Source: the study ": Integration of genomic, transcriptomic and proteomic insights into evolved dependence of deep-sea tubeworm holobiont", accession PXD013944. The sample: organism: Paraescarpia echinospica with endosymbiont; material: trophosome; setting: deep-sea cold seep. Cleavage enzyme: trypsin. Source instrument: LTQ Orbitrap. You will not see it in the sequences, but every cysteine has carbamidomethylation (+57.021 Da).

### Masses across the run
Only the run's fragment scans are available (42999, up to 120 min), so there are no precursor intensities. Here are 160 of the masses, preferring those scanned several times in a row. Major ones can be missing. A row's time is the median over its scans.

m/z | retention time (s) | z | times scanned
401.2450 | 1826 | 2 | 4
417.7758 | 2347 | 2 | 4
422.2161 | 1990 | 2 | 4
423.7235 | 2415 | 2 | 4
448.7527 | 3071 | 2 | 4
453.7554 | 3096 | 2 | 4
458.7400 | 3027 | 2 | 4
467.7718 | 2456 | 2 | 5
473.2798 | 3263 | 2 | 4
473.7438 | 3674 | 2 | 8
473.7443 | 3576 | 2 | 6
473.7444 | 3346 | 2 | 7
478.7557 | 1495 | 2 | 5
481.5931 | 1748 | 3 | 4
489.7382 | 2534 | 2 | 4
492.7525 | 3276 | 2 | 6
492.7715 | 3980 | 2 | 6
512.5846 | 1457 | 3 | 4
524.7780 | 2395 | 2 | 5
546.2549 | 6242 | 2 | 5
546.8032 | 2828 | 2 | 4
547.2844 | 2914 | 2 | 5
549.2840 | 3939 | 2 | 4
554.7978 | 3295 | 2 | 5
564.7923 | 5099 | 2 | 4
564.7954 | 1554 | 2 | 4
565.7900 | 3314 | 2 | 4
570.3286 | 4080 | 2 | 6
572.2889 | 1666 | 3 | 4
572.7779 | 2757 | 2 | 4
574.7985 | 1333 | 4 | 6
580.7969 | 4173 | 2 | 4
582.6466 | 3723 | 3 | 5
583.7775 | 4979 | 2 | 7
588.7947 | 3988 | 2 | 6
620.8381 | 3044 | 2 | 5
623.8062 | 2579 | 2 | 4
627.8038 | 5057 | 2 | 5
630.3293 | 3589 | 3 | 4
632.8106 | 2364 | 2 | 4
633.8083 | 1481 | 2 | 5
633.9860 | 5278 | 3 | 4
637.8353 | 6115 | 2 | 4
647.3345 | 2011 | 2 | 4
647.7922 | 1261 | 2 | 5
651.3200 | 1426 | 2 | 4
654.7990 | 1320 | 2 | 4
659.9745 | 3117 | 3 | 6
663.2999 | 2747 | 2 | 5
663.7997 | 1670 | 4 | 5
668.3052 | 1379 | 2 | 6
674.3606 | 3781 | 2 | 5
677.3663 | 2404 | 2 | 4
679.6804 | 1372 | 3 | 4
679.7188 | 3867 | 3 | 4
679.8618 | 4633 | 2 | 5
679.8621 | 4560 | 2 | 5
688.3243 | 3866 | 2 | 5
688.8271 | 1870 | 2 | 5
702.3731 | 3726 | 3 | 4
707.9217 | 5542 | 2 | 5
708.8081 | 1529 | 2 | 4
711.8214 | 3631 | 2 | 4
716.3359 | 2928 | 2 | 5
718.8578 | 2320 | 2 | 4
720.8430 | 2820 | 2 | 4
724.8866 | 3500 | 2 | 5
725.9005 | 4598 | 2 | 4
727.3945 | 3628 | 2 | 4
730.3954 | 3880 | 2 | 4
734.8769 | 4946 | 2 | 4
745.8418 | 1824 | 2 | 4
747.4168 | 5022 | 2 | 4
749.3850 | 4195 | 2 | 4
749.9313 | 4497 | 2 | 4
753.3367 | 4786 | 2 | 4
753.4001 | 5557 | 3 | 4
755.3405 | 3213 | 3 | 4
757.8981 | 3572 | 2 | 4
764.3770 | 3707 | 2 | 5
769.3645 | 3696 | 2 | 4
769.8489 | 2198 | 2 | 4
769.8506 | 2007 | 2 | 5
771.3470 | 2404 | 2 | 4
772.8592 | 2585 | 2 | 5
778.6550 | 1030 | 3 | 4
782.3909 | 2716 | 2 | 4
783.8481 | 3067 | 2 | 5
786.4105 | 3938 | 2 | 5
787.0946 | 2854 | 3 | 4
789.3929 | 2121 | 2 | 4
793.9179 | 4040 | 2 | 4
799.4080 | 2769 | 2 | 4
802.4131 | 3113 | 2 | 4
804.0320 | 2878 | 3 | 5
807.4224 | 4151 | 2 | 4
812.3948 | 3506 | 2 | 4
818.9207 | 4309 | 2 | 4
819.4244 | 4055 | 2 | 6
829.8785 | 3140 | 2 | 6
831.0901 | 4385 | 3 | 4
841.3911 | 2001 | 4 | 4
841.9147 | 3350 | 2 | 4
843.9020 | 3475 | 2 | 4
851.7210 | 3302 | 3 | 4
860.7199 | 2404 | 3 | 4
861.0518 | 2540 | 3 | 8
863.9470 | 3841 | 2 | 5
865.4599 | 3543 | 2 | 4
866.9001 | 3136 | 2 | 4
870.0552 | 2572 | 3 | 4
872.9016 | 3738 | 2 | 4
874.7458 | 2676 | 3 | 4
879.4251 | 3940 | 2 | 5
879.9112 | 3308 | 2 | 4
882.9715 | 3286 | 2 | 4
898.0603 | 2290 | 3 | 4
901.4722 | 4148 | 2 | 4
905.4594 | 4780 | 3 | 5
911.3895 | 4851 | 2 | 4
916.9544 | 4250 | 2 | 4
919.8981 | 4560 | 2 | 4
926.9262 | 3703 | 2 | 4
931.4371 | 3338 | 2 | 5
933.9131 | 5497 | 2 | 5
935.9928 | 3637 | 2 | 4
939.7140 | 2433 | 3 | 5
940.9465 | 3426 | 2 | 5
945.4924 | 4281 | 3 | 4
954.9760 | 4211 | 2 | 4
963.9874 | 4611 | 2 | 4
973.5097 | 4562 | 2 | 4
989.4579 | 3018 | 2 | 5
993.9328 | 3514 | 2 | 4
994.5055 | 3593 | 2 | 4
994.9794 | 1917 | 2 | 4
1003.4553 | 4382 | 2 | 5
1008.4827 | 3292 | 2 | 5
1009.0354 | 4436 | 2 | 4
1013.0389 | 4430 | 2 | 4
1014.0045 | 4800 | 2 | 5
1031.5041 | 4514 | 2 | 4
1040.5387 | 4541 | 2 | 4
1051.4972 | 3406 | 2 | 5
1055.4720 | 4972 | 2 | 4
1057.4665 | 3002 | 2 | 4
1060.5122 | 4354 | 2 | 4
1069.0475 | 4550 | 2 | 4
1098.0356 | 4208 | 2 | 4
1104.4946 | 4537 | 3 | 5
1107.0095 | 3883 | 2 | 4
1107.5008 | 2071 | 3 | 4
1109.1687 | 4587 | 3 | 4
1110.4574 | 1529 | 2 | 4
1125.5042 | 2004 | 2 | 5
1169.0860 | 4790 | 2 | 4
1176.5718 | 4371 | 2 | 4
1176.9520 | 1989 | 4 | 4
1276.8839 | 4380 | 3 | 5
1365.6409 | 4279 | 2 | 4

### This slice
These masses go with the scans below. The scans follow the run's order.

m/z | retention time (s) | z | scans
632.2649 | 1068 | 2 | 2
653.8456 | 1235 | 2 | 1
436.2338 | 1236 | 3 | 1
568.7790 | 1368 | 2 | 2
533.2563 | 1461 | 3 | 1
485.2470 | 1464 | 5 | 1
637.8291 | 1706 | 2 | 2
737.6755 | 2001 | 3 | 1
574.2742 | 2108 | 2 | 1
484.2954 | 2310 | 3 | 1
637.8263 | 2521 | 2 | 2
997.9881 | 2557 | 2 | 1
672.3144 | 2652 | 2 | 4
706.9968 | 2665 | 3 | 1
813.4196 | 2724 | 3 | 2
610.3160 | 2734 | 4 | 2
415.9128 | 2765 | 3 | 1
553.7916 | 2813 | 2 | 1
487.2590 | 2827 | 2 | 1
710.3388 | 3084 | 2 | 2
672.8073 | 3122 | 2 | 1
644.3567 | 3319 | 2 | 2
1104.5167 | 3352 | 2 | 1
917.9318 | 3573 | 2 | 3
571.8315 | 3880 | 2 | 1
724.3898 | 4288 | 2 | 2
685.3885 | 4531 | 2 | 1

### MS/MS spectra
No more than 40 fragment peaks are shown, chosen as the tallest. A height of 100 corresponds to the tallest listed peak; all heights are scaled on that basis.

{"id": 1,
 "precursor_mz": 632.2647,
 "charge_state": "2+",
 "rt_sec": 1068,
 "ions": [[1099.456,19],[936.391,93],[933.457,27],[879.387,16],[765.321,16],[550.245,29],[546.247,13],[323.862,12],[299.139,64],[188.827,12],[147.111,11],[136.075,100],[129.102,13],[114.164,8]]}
Peak annotations:
y4 550.25
y6 765.32
y7 879.39
y8 936.39
y9 1099.46
a2 299.14
immonium Y 136.08
Rank 1: YYGNNTCNTR at M+1 - secure

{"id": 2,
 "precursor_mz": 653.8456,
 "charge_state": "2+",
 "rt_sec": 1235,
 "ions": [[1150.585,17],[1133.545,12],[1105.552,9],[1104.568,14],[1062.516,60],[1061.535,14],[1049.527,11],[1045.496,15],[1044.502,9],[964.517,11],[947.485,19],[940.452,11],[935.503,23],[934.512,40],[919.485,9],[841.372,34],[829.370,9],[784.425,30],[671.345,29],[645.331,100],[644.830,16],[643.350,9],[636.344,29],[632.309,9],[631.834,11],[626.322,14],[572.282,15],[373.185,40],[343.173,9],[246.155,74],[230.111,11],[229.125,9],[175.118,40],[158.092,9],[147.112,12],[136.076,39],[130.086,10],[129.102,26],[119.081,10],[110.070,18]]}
Peak annotations:
y1 175.12
y2 246.16
y5 636.34
y8 934.51
y9 1049.53
y10 1150.59
b3 373.19
b5 572.28
b6 671.35
b7 784.43
b8 947.49
b9 1061.54
y1-NH3 158.09
y2-NH3 229.13
y3-NH3 343.17
y10-NH3 1133.55
b9-NH3 1044.50
a6 643.35
precursor-H2O 2+ 644.83
precursor-NH3 2+ 645.33
immonium Y 136.08
Rank 1: RTDAQVLYNAR - secure

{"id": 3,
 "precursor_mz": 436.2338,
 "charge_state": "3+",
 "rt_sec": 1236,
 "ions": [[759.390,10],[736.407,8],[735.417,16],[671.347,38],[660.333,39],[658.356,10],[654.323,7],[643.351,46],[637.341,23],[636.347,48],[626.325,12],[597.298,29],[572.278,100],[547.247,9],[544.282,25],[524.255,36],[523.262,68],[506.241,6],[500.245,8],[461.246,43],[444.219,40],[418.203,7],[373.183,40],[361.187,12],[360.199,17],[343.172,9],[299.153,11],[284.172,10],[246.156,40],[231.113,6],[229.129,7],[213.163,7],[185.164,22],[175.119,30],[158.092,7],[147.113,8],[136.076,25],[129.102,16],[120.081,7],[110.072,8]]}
Same neutral mass as scan 2, in a different charge state and at about the same time. Recurring here: that scan's b3, b5, b6, y1, y2 and y5.
Peak annotations:
y1 175.12
y2 246.16
y3 360.20
y4 523.26
y5 636.35
y6 735.42
b3 373.18
b4 444.22
b5 572.28
b6 671.35
y1-NH3 158.09
y2-NH3 229.13
y3-NH3 343.17
b6-NH3 654.32
a5 544.28
a6 643.35
immonium Y 136.08
Rank 1: RTDAQVLYNAR - secure

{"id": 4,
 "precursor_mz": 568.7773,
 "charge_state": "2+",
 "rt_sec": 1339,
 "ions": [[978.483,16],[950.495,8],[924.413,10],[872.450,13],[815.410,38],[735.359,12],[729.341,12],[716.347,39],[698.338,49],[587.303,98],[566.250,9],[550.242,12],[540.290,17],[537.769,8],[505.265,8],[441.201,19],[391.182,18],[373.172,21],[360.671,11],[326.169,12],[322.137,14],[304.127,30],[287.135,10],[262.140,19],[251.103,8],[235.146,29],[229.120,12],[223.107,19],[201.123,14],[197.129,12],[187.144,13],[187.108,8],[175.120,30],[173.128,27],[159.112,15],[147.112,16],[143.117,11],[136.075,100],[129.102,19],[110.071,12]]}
Peak annotations:
y1 147.11
y2 262.14
y3 391.18
y5 587.30
y6 716.35
y7 815.41
y8 978.48
b3 322.14
b5 550.24
y1-H2O 129.10
y3-H2O 373.17
y6-H2O 698.34
b3-H2O 304.13
PV internal 197.13
VE-CO internal 201.12
SY-CO internal 223.11
VE internal 229.12
SY internal 251.10
VEP internal 326.17
PVED internal 441.20
immonium Y 136.08
Rank 1: ASYVEPVEDK - secure

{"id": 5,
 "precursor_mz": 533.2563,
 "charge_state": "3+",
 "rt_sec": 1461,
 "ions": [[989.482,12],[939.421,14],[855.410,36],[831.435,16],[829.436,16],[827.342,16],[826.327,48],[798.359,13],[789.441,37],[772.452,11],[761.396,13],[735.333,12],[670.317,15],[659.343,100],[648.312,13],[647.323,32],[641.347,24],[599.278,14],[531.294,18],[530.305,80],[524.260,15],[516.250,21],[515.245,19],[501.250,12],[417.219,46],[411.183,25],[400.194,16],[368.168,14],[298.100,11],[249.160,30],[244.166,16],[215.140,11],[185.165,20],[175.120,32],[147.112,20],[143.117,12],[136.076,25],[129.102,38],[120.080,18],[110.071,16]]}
Peak annotations:
y1 175.12
y3 417.22
y4 530.31
y5 659.34
y8 989.48
b3 411.18
b7 826.33
b8 939.42
y3-NH3 400.19
y5-H2O 641.35
immonium H 110.07
Rank 1: LCHPTCGLEINQR - secure

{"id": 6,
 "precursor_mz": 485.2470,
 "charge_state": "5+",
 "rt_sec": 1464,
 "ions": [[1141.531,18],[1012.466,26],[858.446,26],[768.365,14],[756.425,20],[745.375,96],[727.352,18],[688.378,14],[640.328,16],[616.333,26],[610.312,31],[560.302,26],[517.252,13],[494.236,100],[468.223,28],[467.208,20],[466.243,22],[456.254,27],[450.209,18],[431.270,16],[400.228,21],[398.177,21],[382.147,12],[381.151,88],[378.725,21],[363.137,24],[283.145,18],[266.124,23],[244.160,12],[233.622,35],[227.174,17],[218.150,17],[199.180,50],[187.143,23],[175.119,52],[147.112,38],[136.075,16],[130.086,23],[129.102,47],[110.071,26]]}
Peak annotations:
y1 147.11
y2 218.15
y6 560.30
y17 3+ 610.31
b2 266.12
b3 381.15
b4 494.24
b13 2+ 745.38
y1-H2O 129.10
y1-NH3 130.09
b3-H2O 363.14
a4 466.24
ALRD internal 456.25
immonium H 110.07
Rank 1: HQDIVALRDPSQEDEKEAAAAK at M+1 - probable

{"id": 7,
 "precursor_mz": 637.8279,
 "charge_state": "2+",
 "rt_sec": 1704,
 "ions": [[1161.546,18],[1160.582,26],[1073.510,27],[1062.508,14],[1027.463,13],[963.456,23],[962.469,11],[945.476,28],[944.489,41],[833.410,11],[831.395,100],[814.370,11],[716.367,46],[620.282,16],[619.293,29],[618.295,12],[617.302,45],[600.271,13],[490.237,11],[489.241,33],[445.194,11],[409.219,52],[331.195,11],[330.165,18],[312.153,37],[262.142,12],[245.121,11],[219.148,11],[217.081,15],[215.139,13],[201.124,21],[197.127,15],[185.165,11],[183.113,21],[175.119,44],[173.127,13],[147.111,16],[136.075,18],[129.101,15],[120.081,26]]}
Peak annotations:
y1 175.12
y4 489.24
y5 617.30
y6 716.37
y7 831.40
y8 944.49
y9 1073.51
b2 201.12
b3 330.17
y5-NH3 600.27
y7-NH3 814.37
b2-H2O 183.11
b3-H2O 312.15
a2 173.13
SE internal 217.08
SEID internal 445.19
Rank 1: LSEIDVQAQDR at M+1 - secure

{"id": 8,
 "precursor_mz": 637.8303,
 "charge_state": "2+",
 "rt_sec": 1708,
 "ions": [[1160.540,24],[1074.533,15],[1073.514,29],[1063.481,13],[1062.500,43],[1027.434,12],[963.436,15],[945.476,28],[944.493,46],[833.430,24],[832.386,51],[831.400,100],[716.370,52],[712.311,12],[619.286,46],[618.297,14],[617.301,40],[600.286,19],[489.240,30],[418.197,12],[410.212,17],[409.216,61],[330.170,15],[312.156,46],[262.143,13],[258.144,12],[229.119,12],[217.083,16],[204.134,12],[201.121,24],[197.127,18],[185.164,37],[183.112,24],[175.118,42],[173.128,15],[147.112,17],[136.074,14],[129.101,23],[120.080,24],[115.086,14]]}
Peak annotations:
y1 175.12
y3 418.20
y4 489.24
y5 617.30
y6 716.37
y7 831.40
y8 944.49
y9 1073.51
y10 1160.54
b2 201.12
b3 330.17
b2-H2O 183.11
b3-H2O 312.16
a2 173.13
SE internal 217.08
ID internal 229.12
Rank 1: LSEIDVQAQDR at M+1 - probable

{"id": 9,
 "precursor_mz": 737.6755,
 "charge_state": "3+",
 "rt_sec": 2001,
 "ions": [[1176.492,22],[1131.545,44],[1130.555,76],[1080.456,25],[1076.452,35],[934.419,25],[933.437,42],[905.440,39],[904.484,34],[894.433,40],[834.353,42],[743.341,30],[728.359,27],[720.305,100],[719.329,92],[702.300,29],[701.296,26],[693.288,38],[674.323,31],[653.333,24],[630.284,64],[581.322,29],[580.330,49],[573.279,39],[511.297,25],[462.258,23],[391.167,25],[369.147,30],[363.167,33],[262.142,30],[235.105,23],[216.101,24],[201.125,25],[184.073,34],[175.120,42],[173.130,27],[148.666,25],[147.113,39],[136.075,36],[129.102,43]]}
Peak annotations:
y1 147.11
y2 262.14
y4 462.26
y8 904.48
y10 1130.56
b5 573.28
b6 674.32
b7 834.35
b8 933.44
b9 1080.46
b3-H2O 369.15
Rank 1: DRDSVTCVM[Oxidation]PESQQVSIDK at M+1 - probable

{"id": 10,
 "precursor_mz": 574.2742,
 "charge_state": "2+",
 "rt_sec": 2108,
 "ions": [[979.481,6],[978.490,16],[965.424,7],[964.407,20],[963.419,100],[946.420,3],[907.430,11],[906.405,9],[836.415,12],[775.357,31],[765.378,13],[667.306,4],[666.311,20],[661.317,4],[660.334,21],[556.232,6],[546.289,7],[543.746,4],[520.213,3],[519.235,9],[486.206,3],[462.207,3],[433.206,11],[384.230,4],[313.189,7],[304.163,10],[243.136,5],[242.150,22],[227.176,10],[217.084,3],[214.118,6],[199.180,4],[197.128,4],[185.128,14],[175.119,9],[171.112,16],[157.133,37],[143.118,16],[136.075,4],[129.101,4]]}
Peak annotations:
y1 175.12
y2 304.16
y3 433.21
y4 546.29
y5 660.33
y6 775.36
y7 906.41
y8 963.42
b2 185.13
b3 242.15
a2 157.13
LG-CO internal 143.12
LG internal 171.11
IE internal 243.14
Rank 1: ALGMDNIEER - secure

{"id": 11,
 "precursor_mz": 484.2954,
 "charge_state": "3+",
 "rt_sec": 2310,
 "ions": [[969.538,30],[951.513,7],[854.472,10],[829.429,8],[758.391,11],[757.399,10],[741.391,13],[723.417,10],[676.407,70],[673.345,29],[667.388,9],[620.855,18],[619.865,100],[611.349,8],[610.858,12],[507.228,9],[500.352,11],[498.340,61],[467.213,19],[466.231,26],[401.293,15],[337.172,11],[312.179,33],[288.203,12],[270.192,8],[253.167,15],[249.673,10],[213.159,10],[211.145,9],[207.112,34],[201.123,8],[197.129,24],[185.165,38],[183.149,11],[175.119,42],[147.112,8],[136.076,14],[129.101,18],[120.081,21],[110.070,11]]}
Peak annotations:
y1 175.12
y2 288.20
y4 498.34
y4 2+ 249.67
y9 969.54
y11 2+ 619.87
y12 2+ 676.41
b2 213.16
y2-H2O 270.19
y8-H2O 854.47
y9-H2O 951.51
y11-H2O 2+ 610.86
y11-NH3 2+ 611.35
a2 185.17
PL-CO internal 183.15
PL internal 211.15
Rank 1: VLLRPSGTEPLIR - secure

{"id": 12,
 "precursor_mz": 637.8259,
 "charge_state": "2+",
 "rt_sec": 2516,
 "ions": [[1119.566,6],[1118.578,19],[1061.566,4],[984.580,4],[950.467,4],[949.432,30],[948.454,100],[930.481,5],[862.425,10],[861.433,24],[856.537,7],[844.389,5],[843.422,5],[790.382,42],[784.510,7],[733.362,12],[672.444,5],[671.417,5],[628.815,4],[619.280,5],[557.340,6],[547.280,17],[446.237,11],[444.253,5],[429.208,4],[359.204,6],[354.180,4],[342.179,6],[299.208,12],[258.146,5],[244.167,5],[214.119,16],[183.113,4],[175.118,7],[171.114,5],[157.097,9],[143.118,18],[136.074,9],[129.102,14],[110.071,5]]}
Peak annotations:
y1 175.12
y3 359.20
y4 446.24
y5 547.28
y6 733.36
y7 790.38
y8 861.43
y9 948.45
y11 1118.58
b2 157.10
b3 214.12
y3-NH3 342.18
y4-NH3 429.21
y8-H2O 843.42
y8-NH3 844.39
a2 129.10
precursor-H2O 2+ 628.82
GI-CO internal 143.12
GI internal 171.11
GIS internal 258.15
Rank 1: GVGISAGWTSPSR - secure

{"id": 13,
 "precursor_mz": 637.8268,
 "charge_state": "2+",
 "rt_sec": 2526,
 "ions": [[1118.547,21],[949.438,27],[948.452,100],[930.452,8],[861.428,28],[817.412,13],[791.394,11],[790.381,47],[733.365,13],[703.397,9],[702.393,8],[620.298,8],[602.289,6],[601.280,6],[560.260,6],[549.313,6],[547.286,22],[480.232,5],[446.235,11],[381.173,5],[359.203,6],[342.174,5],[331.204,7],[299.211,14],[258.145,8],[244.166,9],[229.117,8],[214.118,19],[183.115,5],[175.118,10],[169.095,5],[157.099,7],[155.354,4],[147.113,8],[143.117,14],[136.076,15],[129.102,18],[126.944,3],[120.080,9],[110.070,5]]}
Same precursor as scan 12 and at about the same time. Shared peaks include that scan's y1, y3, y4, y5, y6, y7, y8 and y9.
Peak annotations:
y1 175.12
y3 359.20
y4 446.24
y5 547.29
y6 733.37
y7 790.38
y8 861.43
y9 948.45
y11 1118.55
b2 157.10
b3 214.12
y3-NH3 342.17
y9-H2O 930.45
a2 129.10
GIS internal 258.15
Rank 1: GVGISAGWTSPSR - secure

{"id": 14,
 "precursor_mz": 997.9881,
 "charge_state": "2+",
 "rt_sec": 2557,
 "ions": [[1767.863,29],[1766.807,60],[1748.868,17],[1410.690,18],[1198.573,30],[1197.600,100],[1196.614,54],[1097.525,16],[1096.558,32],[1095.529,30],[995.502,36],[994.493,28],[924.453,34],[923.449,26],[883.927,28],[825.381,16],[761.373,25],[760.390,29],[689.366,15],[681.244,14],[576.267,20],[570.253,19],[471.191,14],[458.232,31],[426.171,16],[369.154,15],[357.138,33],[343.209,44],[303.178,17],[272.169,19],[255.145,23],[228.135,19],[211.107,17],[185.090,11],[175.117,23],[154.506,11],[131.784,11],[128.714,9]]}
Peak annotations:
y1 175.12
y2 303.18
y5 576.27
y6 689.37
y7 760.39
y8 923.45
y9 994.49
y10 1095.53
y11 1196.61
y13 1410.69
y17 1766.81
y17 2+ 883.93
b2 228.14
b2-NH3 211.11
PSGD internal 357.14
y8 iso1 924.45
y9 iso1 995.50
Rank 1: VQPSGDN[Deamidated]VTTAYALSGEQR at M+1 - uncertain; else VQPSGDNVTTAYALSGEQR at M+2 - outside chance

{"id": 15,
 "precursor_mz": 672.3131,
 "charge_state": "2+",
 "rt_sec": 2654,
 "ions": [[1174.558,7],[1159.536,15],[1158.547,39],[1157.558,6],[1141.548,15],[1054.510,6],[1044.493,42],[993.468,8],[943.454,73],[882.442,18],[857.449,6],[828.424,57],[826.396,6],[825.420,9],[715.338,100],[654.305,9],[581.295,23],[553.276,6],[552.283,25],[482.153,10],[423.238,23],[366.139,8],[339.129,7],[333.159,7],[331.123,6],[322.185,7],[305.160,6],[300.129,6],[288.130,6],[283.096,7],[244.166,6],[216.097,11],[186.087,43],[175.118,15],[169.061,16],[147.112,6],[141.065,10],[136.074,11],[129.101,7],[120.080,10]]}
Peak annotations:
y1 175.12
y2 322.19
y3 423.24
y4 552.28
y5 715.34
y6 828.42
y7 943.45
y8 1044.49
y9 1158.55
b2 186.09
b3 300.13
y2-NH3 305.16
b2-NH3 169.06
NT internal 216.10
NTD internal 331.12
immonium F 120.08
immonium Y 136.07
Rank 1: ANNTDIYETFR - secure

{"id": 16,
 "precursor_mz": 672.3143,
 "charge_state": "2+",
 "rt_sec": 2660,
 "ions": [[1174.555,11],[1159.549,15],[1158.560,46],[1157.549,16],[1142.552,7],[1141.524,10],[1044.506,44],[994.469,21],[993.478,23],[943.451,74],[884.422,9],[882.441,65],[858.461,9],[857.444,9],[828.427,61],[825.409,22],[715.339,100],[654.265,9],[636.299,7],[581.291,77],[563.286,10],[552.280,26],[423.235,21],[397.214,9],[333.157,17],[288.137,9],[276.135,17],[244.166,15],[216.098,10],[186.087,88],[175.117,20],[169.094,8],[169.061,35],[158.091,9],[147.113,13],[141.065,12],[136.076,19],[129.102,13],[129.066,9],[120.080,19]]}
Same precursor as scan 15 and at about the same time. The peaks in common include that scan's y1, y3, y4, y5, y6, y7, y8 and y9.
Peak annotations:
y1 175.12
y3 423.24
y4 552.28
y5 715.34
y6 828.43
y7 943.45
y8 1044.51
y9 1158.56
b2 186.09
y9-NH3 1141.52
b2-NH3 169.06
a2 158.09
NT internal 216.10
immonium F 120.08
immonium Y 136.08
Rank 1: ANNTDIYETFR - secure

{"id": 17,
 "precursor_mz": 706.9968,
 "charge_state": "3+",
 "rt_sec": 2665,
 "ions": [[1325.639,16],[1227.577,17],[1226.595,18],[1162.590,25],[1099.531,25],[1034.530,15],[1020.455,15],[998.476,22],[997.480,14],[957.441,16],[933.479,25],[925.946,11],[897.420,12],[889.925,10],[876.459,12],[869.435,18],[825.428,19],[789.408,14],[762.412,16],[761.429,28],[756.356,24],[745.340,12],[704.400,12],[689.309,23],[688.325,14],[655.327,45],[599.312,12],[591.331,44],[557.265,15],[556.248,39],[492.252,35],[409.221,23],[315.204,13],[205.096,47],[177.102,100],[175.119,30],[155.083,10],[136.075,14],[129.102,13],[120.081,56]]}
Peak annotations:
y1 175.12
y3 409.22
y4 556.25
y5 655.33
y7 825.43
y9 997.48
y12 1226.60
y18 2+ 957.44
b2 205.10
b10 1020.46
y7-CH4SO 761.43
y8-CH4SO 876.46
y9-CH4SO 933.48
y10-CH4SO 1034.53
y12-CH4SO 1162.59
a2 177.10
immonium F 120.08
immonium Y 136.08
y9 iso1 998.48
Rank 1: GFATTNHYGATGDGLVM[Oxidation]AYR at M+1 - probable

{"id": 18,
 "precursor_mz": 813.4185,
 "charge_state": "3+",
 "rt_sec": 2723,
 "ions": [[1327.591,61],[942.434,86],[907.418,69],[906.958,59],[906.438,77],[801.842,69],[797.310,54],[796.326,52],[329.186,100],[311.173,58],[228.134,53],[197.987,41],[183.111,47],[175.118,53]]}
Peak annotations:
y1 175.12
y11 1327.59
y15 2+ 906.44
b2 228.13
b3 329.19
b3-H2O 311.17
Rank 1: INTLLAPLHHQETAYCVTAER at M+1 - probable

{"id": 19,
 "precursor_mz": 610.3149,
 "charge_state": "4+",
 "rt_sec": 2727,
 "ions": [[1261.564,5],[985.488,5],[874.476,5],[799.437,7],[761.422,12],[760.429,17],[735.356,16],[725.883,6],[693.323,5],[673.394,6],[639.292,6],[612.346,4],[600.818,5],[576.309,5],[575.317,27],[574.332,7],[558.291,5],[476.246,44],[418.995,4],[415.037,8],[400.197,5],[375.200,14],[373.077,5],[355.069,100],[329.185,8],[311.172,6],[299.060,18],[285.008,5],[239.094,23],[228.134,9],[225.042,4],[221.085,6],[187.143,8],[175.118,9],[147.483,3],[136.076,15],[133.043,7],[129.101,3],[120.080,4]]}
Peak annotations:
y1 175.12
y3 375.20
y4 476.25
y5 575.32
y6 735.36
b2 228.13
b3 329.19
y5-NH3 558.29
b3-H2O 311.17
b13-H2O 2+ 725.88
b14-H2O 2+ 761.42
immonium C(cam) 133.04
immonium Y 136.08
Rank 1: INTLLAPLHHQETAYCVTAER at M+1 - probable

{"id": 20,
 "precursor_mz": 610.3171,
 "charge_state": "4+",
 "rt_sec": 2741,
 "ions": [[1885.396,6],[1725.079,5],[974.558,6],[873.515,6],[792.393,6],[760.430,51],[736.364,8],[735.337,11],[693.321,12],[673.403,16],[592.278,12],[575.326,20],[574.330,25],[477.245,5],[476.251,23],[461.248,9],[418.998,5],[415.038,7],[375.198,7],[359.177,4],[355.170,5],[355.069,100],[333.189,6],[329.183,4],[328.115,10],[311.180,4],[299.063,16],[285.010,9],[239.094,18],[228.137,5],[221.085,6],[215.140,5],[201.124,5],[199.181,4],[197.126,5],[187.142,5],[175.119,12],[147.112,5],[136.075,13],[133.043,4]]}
Peak annotations:
y1 175.12
y3 375.20
y4 476.25
y5 575.33
y6 735.34
b2 228.14
b3 329.18
y6-H2O 2+ 359.18
immonium C(cam) 133.04
immonium Y 136.08
Rank 1: INTLLAPLHHQETAYCVTAER at M+1 - probable

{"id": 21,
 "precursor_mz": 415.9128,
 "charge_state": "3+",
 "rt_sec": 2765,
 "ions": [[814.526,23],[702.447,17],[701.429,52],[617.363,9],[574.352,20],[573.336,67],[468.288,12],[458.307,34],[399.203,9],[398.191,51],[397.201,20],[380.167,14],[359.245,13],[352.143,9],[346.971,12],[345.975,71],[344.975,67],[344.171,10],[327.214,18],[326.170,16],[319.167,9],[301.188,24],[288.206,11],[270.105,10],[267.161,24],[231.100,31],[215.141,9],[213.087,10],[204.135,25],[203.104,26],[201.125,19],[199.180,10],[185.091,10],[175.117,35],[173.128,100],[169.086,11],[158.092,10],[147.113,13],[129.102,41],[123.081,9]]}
Peak annotations:
y1 175.12
y3 359.25
y4 458.31
y5 573.34
y6 701.43
y7 814.53
b2 201.13
y1-NH3 158.09
a2 173.13
Rank 1: SLTEIKDVLAR at M+1 - secure

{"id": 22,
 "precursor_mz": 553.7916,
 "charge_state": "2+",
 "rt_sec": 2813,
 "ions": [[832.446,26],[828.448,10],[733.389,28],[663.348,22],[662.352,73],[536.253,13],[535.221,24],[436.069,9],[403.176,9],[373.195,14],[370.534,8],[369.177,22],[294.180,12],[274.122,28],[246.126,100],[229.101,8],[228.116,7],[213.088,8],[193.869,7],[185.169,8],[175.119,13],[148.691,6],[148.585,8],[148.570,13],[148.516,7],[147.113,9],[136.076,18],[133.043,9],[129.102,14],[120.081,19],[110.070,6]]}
Peak annotations:
y1 147.11
y2 294.18
y6 662.35
y7 733.39
y8 832.45
b2 274.12
b3 373.20
y1-H2O 129.10
a1 133.04
a2 246.13
PGVD internal 369.18
immonium F 120.08
Rank 1: CIVAPGVDFK at M+1 - secure

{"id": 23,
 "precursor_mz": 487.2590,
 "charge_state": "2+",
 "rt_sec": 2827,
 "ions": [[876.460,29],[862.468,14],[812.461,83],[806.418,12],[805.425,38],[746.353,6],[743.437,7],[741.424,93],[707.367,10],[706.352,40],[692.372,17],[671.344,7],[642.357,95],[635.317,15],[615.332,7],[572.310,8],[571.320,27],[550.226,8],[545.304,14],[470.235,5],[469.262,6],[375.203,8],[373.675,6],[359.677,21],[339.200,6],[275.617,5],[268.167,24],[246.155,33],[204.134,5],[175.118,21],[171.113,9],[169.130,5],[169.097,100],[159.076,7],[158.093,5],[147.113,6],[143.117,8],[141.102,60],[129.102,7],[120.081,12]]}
Peak annotations:
y1 175.12
y2 246.16
y3 375.20
y5 635.32
y6 706.35
y7 805.43
y8 876.46
b2 169.10
b3 268.17
b4 339.20
y1-NH3 158.09
y5-CH4SO 571.32
y6-CH4SO 642.36
y7-CH4SO 741.42
y8-CH4SO 812.46
a2 141.10
AV-CO internal 143.12
AV internal 171.11
Rank 1: PAVAM[Oxidation]LEAR - secure

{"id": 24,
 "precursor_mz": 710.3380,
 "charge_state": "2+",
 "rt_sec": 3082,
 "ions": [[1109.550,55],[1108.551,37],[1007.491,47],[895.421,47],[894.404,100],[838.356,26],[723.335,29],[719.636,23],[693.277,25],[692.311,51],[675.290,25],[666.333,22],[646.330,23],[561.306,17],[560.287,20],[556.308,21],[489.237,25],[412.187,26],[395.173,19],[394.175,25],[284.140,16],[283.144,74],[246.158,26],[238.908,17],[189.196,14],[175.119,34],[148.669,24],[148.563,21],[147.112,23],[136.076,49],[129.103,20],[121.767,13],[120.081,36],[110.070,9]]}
Peak annotations:
y1 175.12
y2 246.16
y5 489.24
y6 560.29
y7 723.34
y9 894.40
y10 1007.49
y11 1108.55
b3 412.19
b3-H2O 394.18
a2 283.14
immonium F 120.08
immonium Y 136.08
y11 iso1 1109.55
Rank 1: YFTLGNYAGGEAR at M+1 - secure

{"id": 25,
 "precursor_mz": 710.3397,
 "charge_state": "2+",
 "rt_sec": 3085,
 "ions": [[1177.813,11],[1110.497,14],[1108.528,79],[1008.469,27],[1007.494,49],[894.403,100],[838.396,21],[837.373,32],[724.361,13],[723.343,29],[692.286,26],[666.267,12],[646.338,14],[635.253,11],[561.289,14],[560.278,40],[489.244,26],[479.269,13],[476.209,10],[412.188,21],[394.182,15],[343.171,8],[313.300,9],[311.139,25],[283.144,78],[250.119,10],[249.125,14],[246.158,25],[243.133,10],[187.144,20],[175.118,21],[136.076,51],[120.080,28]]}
Peak annotations:
y1 175.12
y2 246.16
y5 489.24
y6 560.28
y7 723.34
y8 837.37
y9 894.40
y10 1007.49
y11 1108.53
b2 311.14
b3 412.19
b3-H2O 394.18
a2 283.14
FT internal 249.13
immonium F 120.08
immonium Y 136.08
Rank 1: YFTLGNYAGGEAR at M+1 - secure

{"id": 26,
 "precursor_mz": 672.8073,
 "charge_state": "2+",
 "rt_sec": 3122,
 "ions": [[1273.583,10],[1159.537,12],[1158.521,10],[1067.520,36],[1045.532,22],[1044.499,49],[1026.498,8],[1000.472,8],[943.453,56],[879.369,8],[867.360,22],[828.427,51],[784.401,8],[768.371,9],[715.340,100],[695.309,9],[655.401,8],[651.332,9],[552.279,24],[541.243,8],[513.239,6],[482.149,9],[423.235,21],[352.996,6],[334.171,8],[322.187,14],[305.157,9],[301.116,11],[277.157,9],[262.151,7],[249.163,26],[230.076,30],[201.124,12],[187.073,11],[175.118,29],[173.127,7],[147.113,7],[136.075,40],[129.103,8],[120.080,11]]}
Against scan 16, the neutral mass is about 0.99 Da heavier. The peaks in common include scan 16's y1, y3, y4, y5, y6, y7 and y8. Shifted by that mass: scan 16's b2 to 187.07.
Peak annotations:
y1 175.12
y2 322.19
y3 423.24
y4 552.28
y5 715.34
y6 828.43
y7 943.45
y8 1044.50
y10 1273.58
b2 187.07
b3 301.12
y2-NH3 305.16
y8-H2O 1026.50
N[Deamidated]N internal 230.08
immonium F 120.08
immonium Y 136.08
Rank 1: AN[Deamidated]NTDIYETFR - favoured; else ANN[Deamidated]TDIYETFR - outside chance

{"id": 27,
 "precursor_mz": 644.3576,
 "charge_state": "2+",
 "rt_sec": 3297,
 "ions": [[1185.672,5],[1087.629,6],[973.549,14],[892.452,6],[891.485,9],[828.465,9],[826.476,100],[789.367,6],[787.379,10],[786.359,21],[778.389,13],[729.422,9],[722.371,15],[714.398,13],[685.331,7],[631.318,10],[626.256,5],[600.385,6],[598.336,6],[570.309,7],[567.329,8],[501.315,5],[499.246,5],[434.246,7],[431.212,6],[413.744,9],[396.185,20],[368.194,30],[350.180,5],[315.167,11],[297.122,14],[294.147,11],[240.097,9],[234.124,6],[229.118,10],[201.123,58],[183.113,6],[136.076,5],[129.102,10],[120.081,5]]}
Peak annotations:
y5 501.32
y6 600.39
y7 729.42
y8 826.48
y8 2+ 413.74
y9 973.55
b2 201.12
b3 315.17
b2-H2O 183.11
EV internal 229.12
immonium F 120.08
Rank 1: LSNFPEVVVGAR - secure

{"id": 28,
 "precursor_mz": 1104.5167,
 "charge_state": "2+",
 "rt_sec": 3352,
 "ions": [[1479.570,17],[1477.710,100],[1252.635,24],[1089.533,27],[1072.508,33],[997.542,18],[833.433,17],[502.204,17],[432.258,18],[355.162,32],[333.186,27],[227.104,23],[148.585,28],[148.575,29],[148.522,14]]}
Peak annotations:
y3 333.19
y4 432.26
y7 833.43
y9 1089.53
y12 1477.71
y9-NH3 1072.51
PE internal 227.10
PEQ internal 355.16
Rank 1: DLPEQM[Oxidation]PQYQQSQWVTGR at M+1 - probable

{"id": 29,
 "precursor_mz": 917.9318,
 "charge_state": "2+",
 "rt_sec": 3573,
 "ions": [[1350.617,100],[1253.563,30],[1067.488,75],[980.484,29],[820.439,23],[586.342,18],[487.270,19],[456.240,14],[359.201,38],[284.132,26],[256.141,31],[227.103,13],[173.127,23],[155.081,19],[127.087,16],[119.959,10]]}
Peak annotations:
y3 359.20
y7 820.44
y9 1067.49
y10 1253.56
y11 1350.62
a2 173.13
GP-CO internal 127.09
GP internal 155.08
PE internal 227.10
Rank 1: SIGPEPWSCAYVQPSR at M+1 - probable

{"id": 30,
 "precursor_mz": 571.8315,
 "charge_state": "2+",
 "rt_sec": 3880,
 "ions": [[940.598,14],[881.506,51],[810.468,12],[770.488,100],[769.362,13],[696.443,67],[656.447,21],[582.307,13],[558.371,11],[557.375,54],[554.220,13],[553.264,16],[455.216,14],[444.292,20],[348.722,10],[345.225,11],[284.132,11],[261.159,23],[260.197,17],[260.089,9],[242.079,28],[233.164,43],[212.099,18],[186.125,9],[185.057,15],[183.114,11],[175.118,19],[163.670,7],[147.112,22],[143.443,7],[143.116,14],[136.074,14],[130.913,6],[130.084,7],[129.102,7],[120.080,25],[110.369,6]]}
Peak annotations:
y1 175.12
y3 345.23
y4 444.29
y5 557.38
y6 656.45
y7 770.49
y9 940.60
b3 260.09
b2-H2O 185.06
b3-H2O 242.08
Rank 1: DSGINVIVGLR - secure

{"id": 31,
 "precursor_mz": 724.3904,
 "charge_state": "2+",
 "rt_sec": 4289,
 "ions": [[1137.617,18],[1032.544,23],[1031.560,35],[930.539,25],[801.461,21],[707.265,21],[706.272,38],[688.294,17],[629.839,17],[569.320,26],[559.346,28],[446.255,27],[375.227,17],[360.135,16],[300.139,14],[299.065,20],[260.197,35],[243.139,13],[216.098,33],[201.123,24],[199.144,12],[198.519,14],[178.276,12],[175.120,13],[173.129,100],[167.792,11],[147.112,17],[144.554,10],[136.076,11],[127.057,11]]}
Peak annotations:
y1 147.11
y2 260.20
y3 375.23
y4 446.26
y5 559.35
y7 801.46
y9 1031.56
b2 201.12
a2 173.13
NT internal 216.10
Rank 1: SLNTTEEIIADLK at M+1 - secure

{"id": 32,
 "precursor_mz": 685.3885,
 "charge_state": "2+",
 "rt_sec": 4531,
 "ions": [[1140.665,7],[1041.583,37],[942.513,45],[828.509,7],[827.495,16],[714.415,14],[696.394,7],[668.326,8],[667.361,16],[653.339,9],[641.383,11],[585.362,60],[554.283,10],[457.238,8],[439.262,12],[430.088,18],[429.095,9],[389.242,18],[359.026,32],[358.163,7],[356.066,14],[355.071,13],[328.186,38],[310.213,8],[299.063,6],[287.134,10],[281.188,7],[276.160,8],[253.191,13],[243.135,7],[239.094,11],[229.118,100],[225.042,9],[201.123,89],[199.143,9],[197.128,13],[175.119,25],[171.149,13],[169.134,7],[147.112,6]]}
Peak annotations:
y1 147.11
y2 276.16
y3 389.24
y5 585.36
y6 714.42
y7 827.50
y8 942.51
y9 1041.58
y10 1140.67
b2 229.12
b3 328.19
y6-H2O 696.39
a2 201.12
PV-CO internal 169.13
VV-CO internal 171.15
PV internal 197.13
VV internal 199.14
IE internal 243.14
PVI internal 310.21
DIE internal 358.16
Rank 1: DLVVDIEPVIEK at M+1 - secure

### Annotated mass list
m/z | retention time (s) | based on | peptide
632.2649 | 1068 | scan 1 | YYGNNTCNTR at M+1
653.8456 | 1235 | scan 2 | RTDAQVLYNAR
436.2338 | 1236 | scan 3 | RTDAQVLYNAR
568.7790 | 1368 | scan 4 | ASYVEPVEDK
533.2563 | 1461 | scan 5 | LCHPTCGLEINQR
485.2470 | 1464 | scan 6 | HQDIVALRDPSQEDEKEAAAAK at M+1
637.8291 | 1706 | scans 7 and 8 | LSEIDVQAQDR at M+1
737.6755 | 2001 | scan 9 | DRDSVTCVM[Oxidation]PESQQVSIDK at M+1
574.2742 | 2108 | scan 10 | ALGMDNIEER
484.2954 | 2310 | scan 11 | VLLRPSGTEPLIR
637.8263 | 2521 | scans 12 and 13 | GVGISAGWTSPSR
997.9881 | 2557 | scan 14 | VQPSGDN[Deamidated]VTTAYALSGEQR at M+1 (uncertain)
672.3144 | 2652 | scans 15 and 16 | ANNTDIYETFR
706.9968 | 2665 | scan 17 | GFATTNHYGATGDGLVM[Oxidation]AYR at M+1
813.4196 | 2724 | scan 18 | INTLLAPLHHQETAYCVTAER at M+1
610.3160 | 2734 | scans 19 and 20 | INTLLAPLHHQETAYCVTAER at M+1
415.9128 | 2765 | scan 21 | SLTEIKDVLAR at M+1
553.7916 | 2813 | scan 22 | CIVAPGVDFK at M+1
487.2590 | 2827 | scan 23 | PAVAM[Oxidation]LEAR
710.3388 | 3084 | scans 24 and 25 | YFTLGNYAGGEAR at M+1
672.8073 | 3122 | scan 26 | AN[Deamidated]NTDIYETFR (site uncertain)
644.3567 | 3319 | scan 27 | LSNFPEVVVGAR
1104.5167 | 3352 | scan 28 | DLPEQM[Oxidation]PQYQQSQWVTGR at M+1
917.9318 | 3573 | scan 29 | SIGPEPWSCAYVQPSR at M+1
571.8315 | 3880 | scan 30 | DSGINVIVGLR
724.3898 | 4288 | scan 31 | SLNTTEEIIADLK at M+1
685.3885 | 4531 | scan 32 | DLVVDIEPVIEK at M+1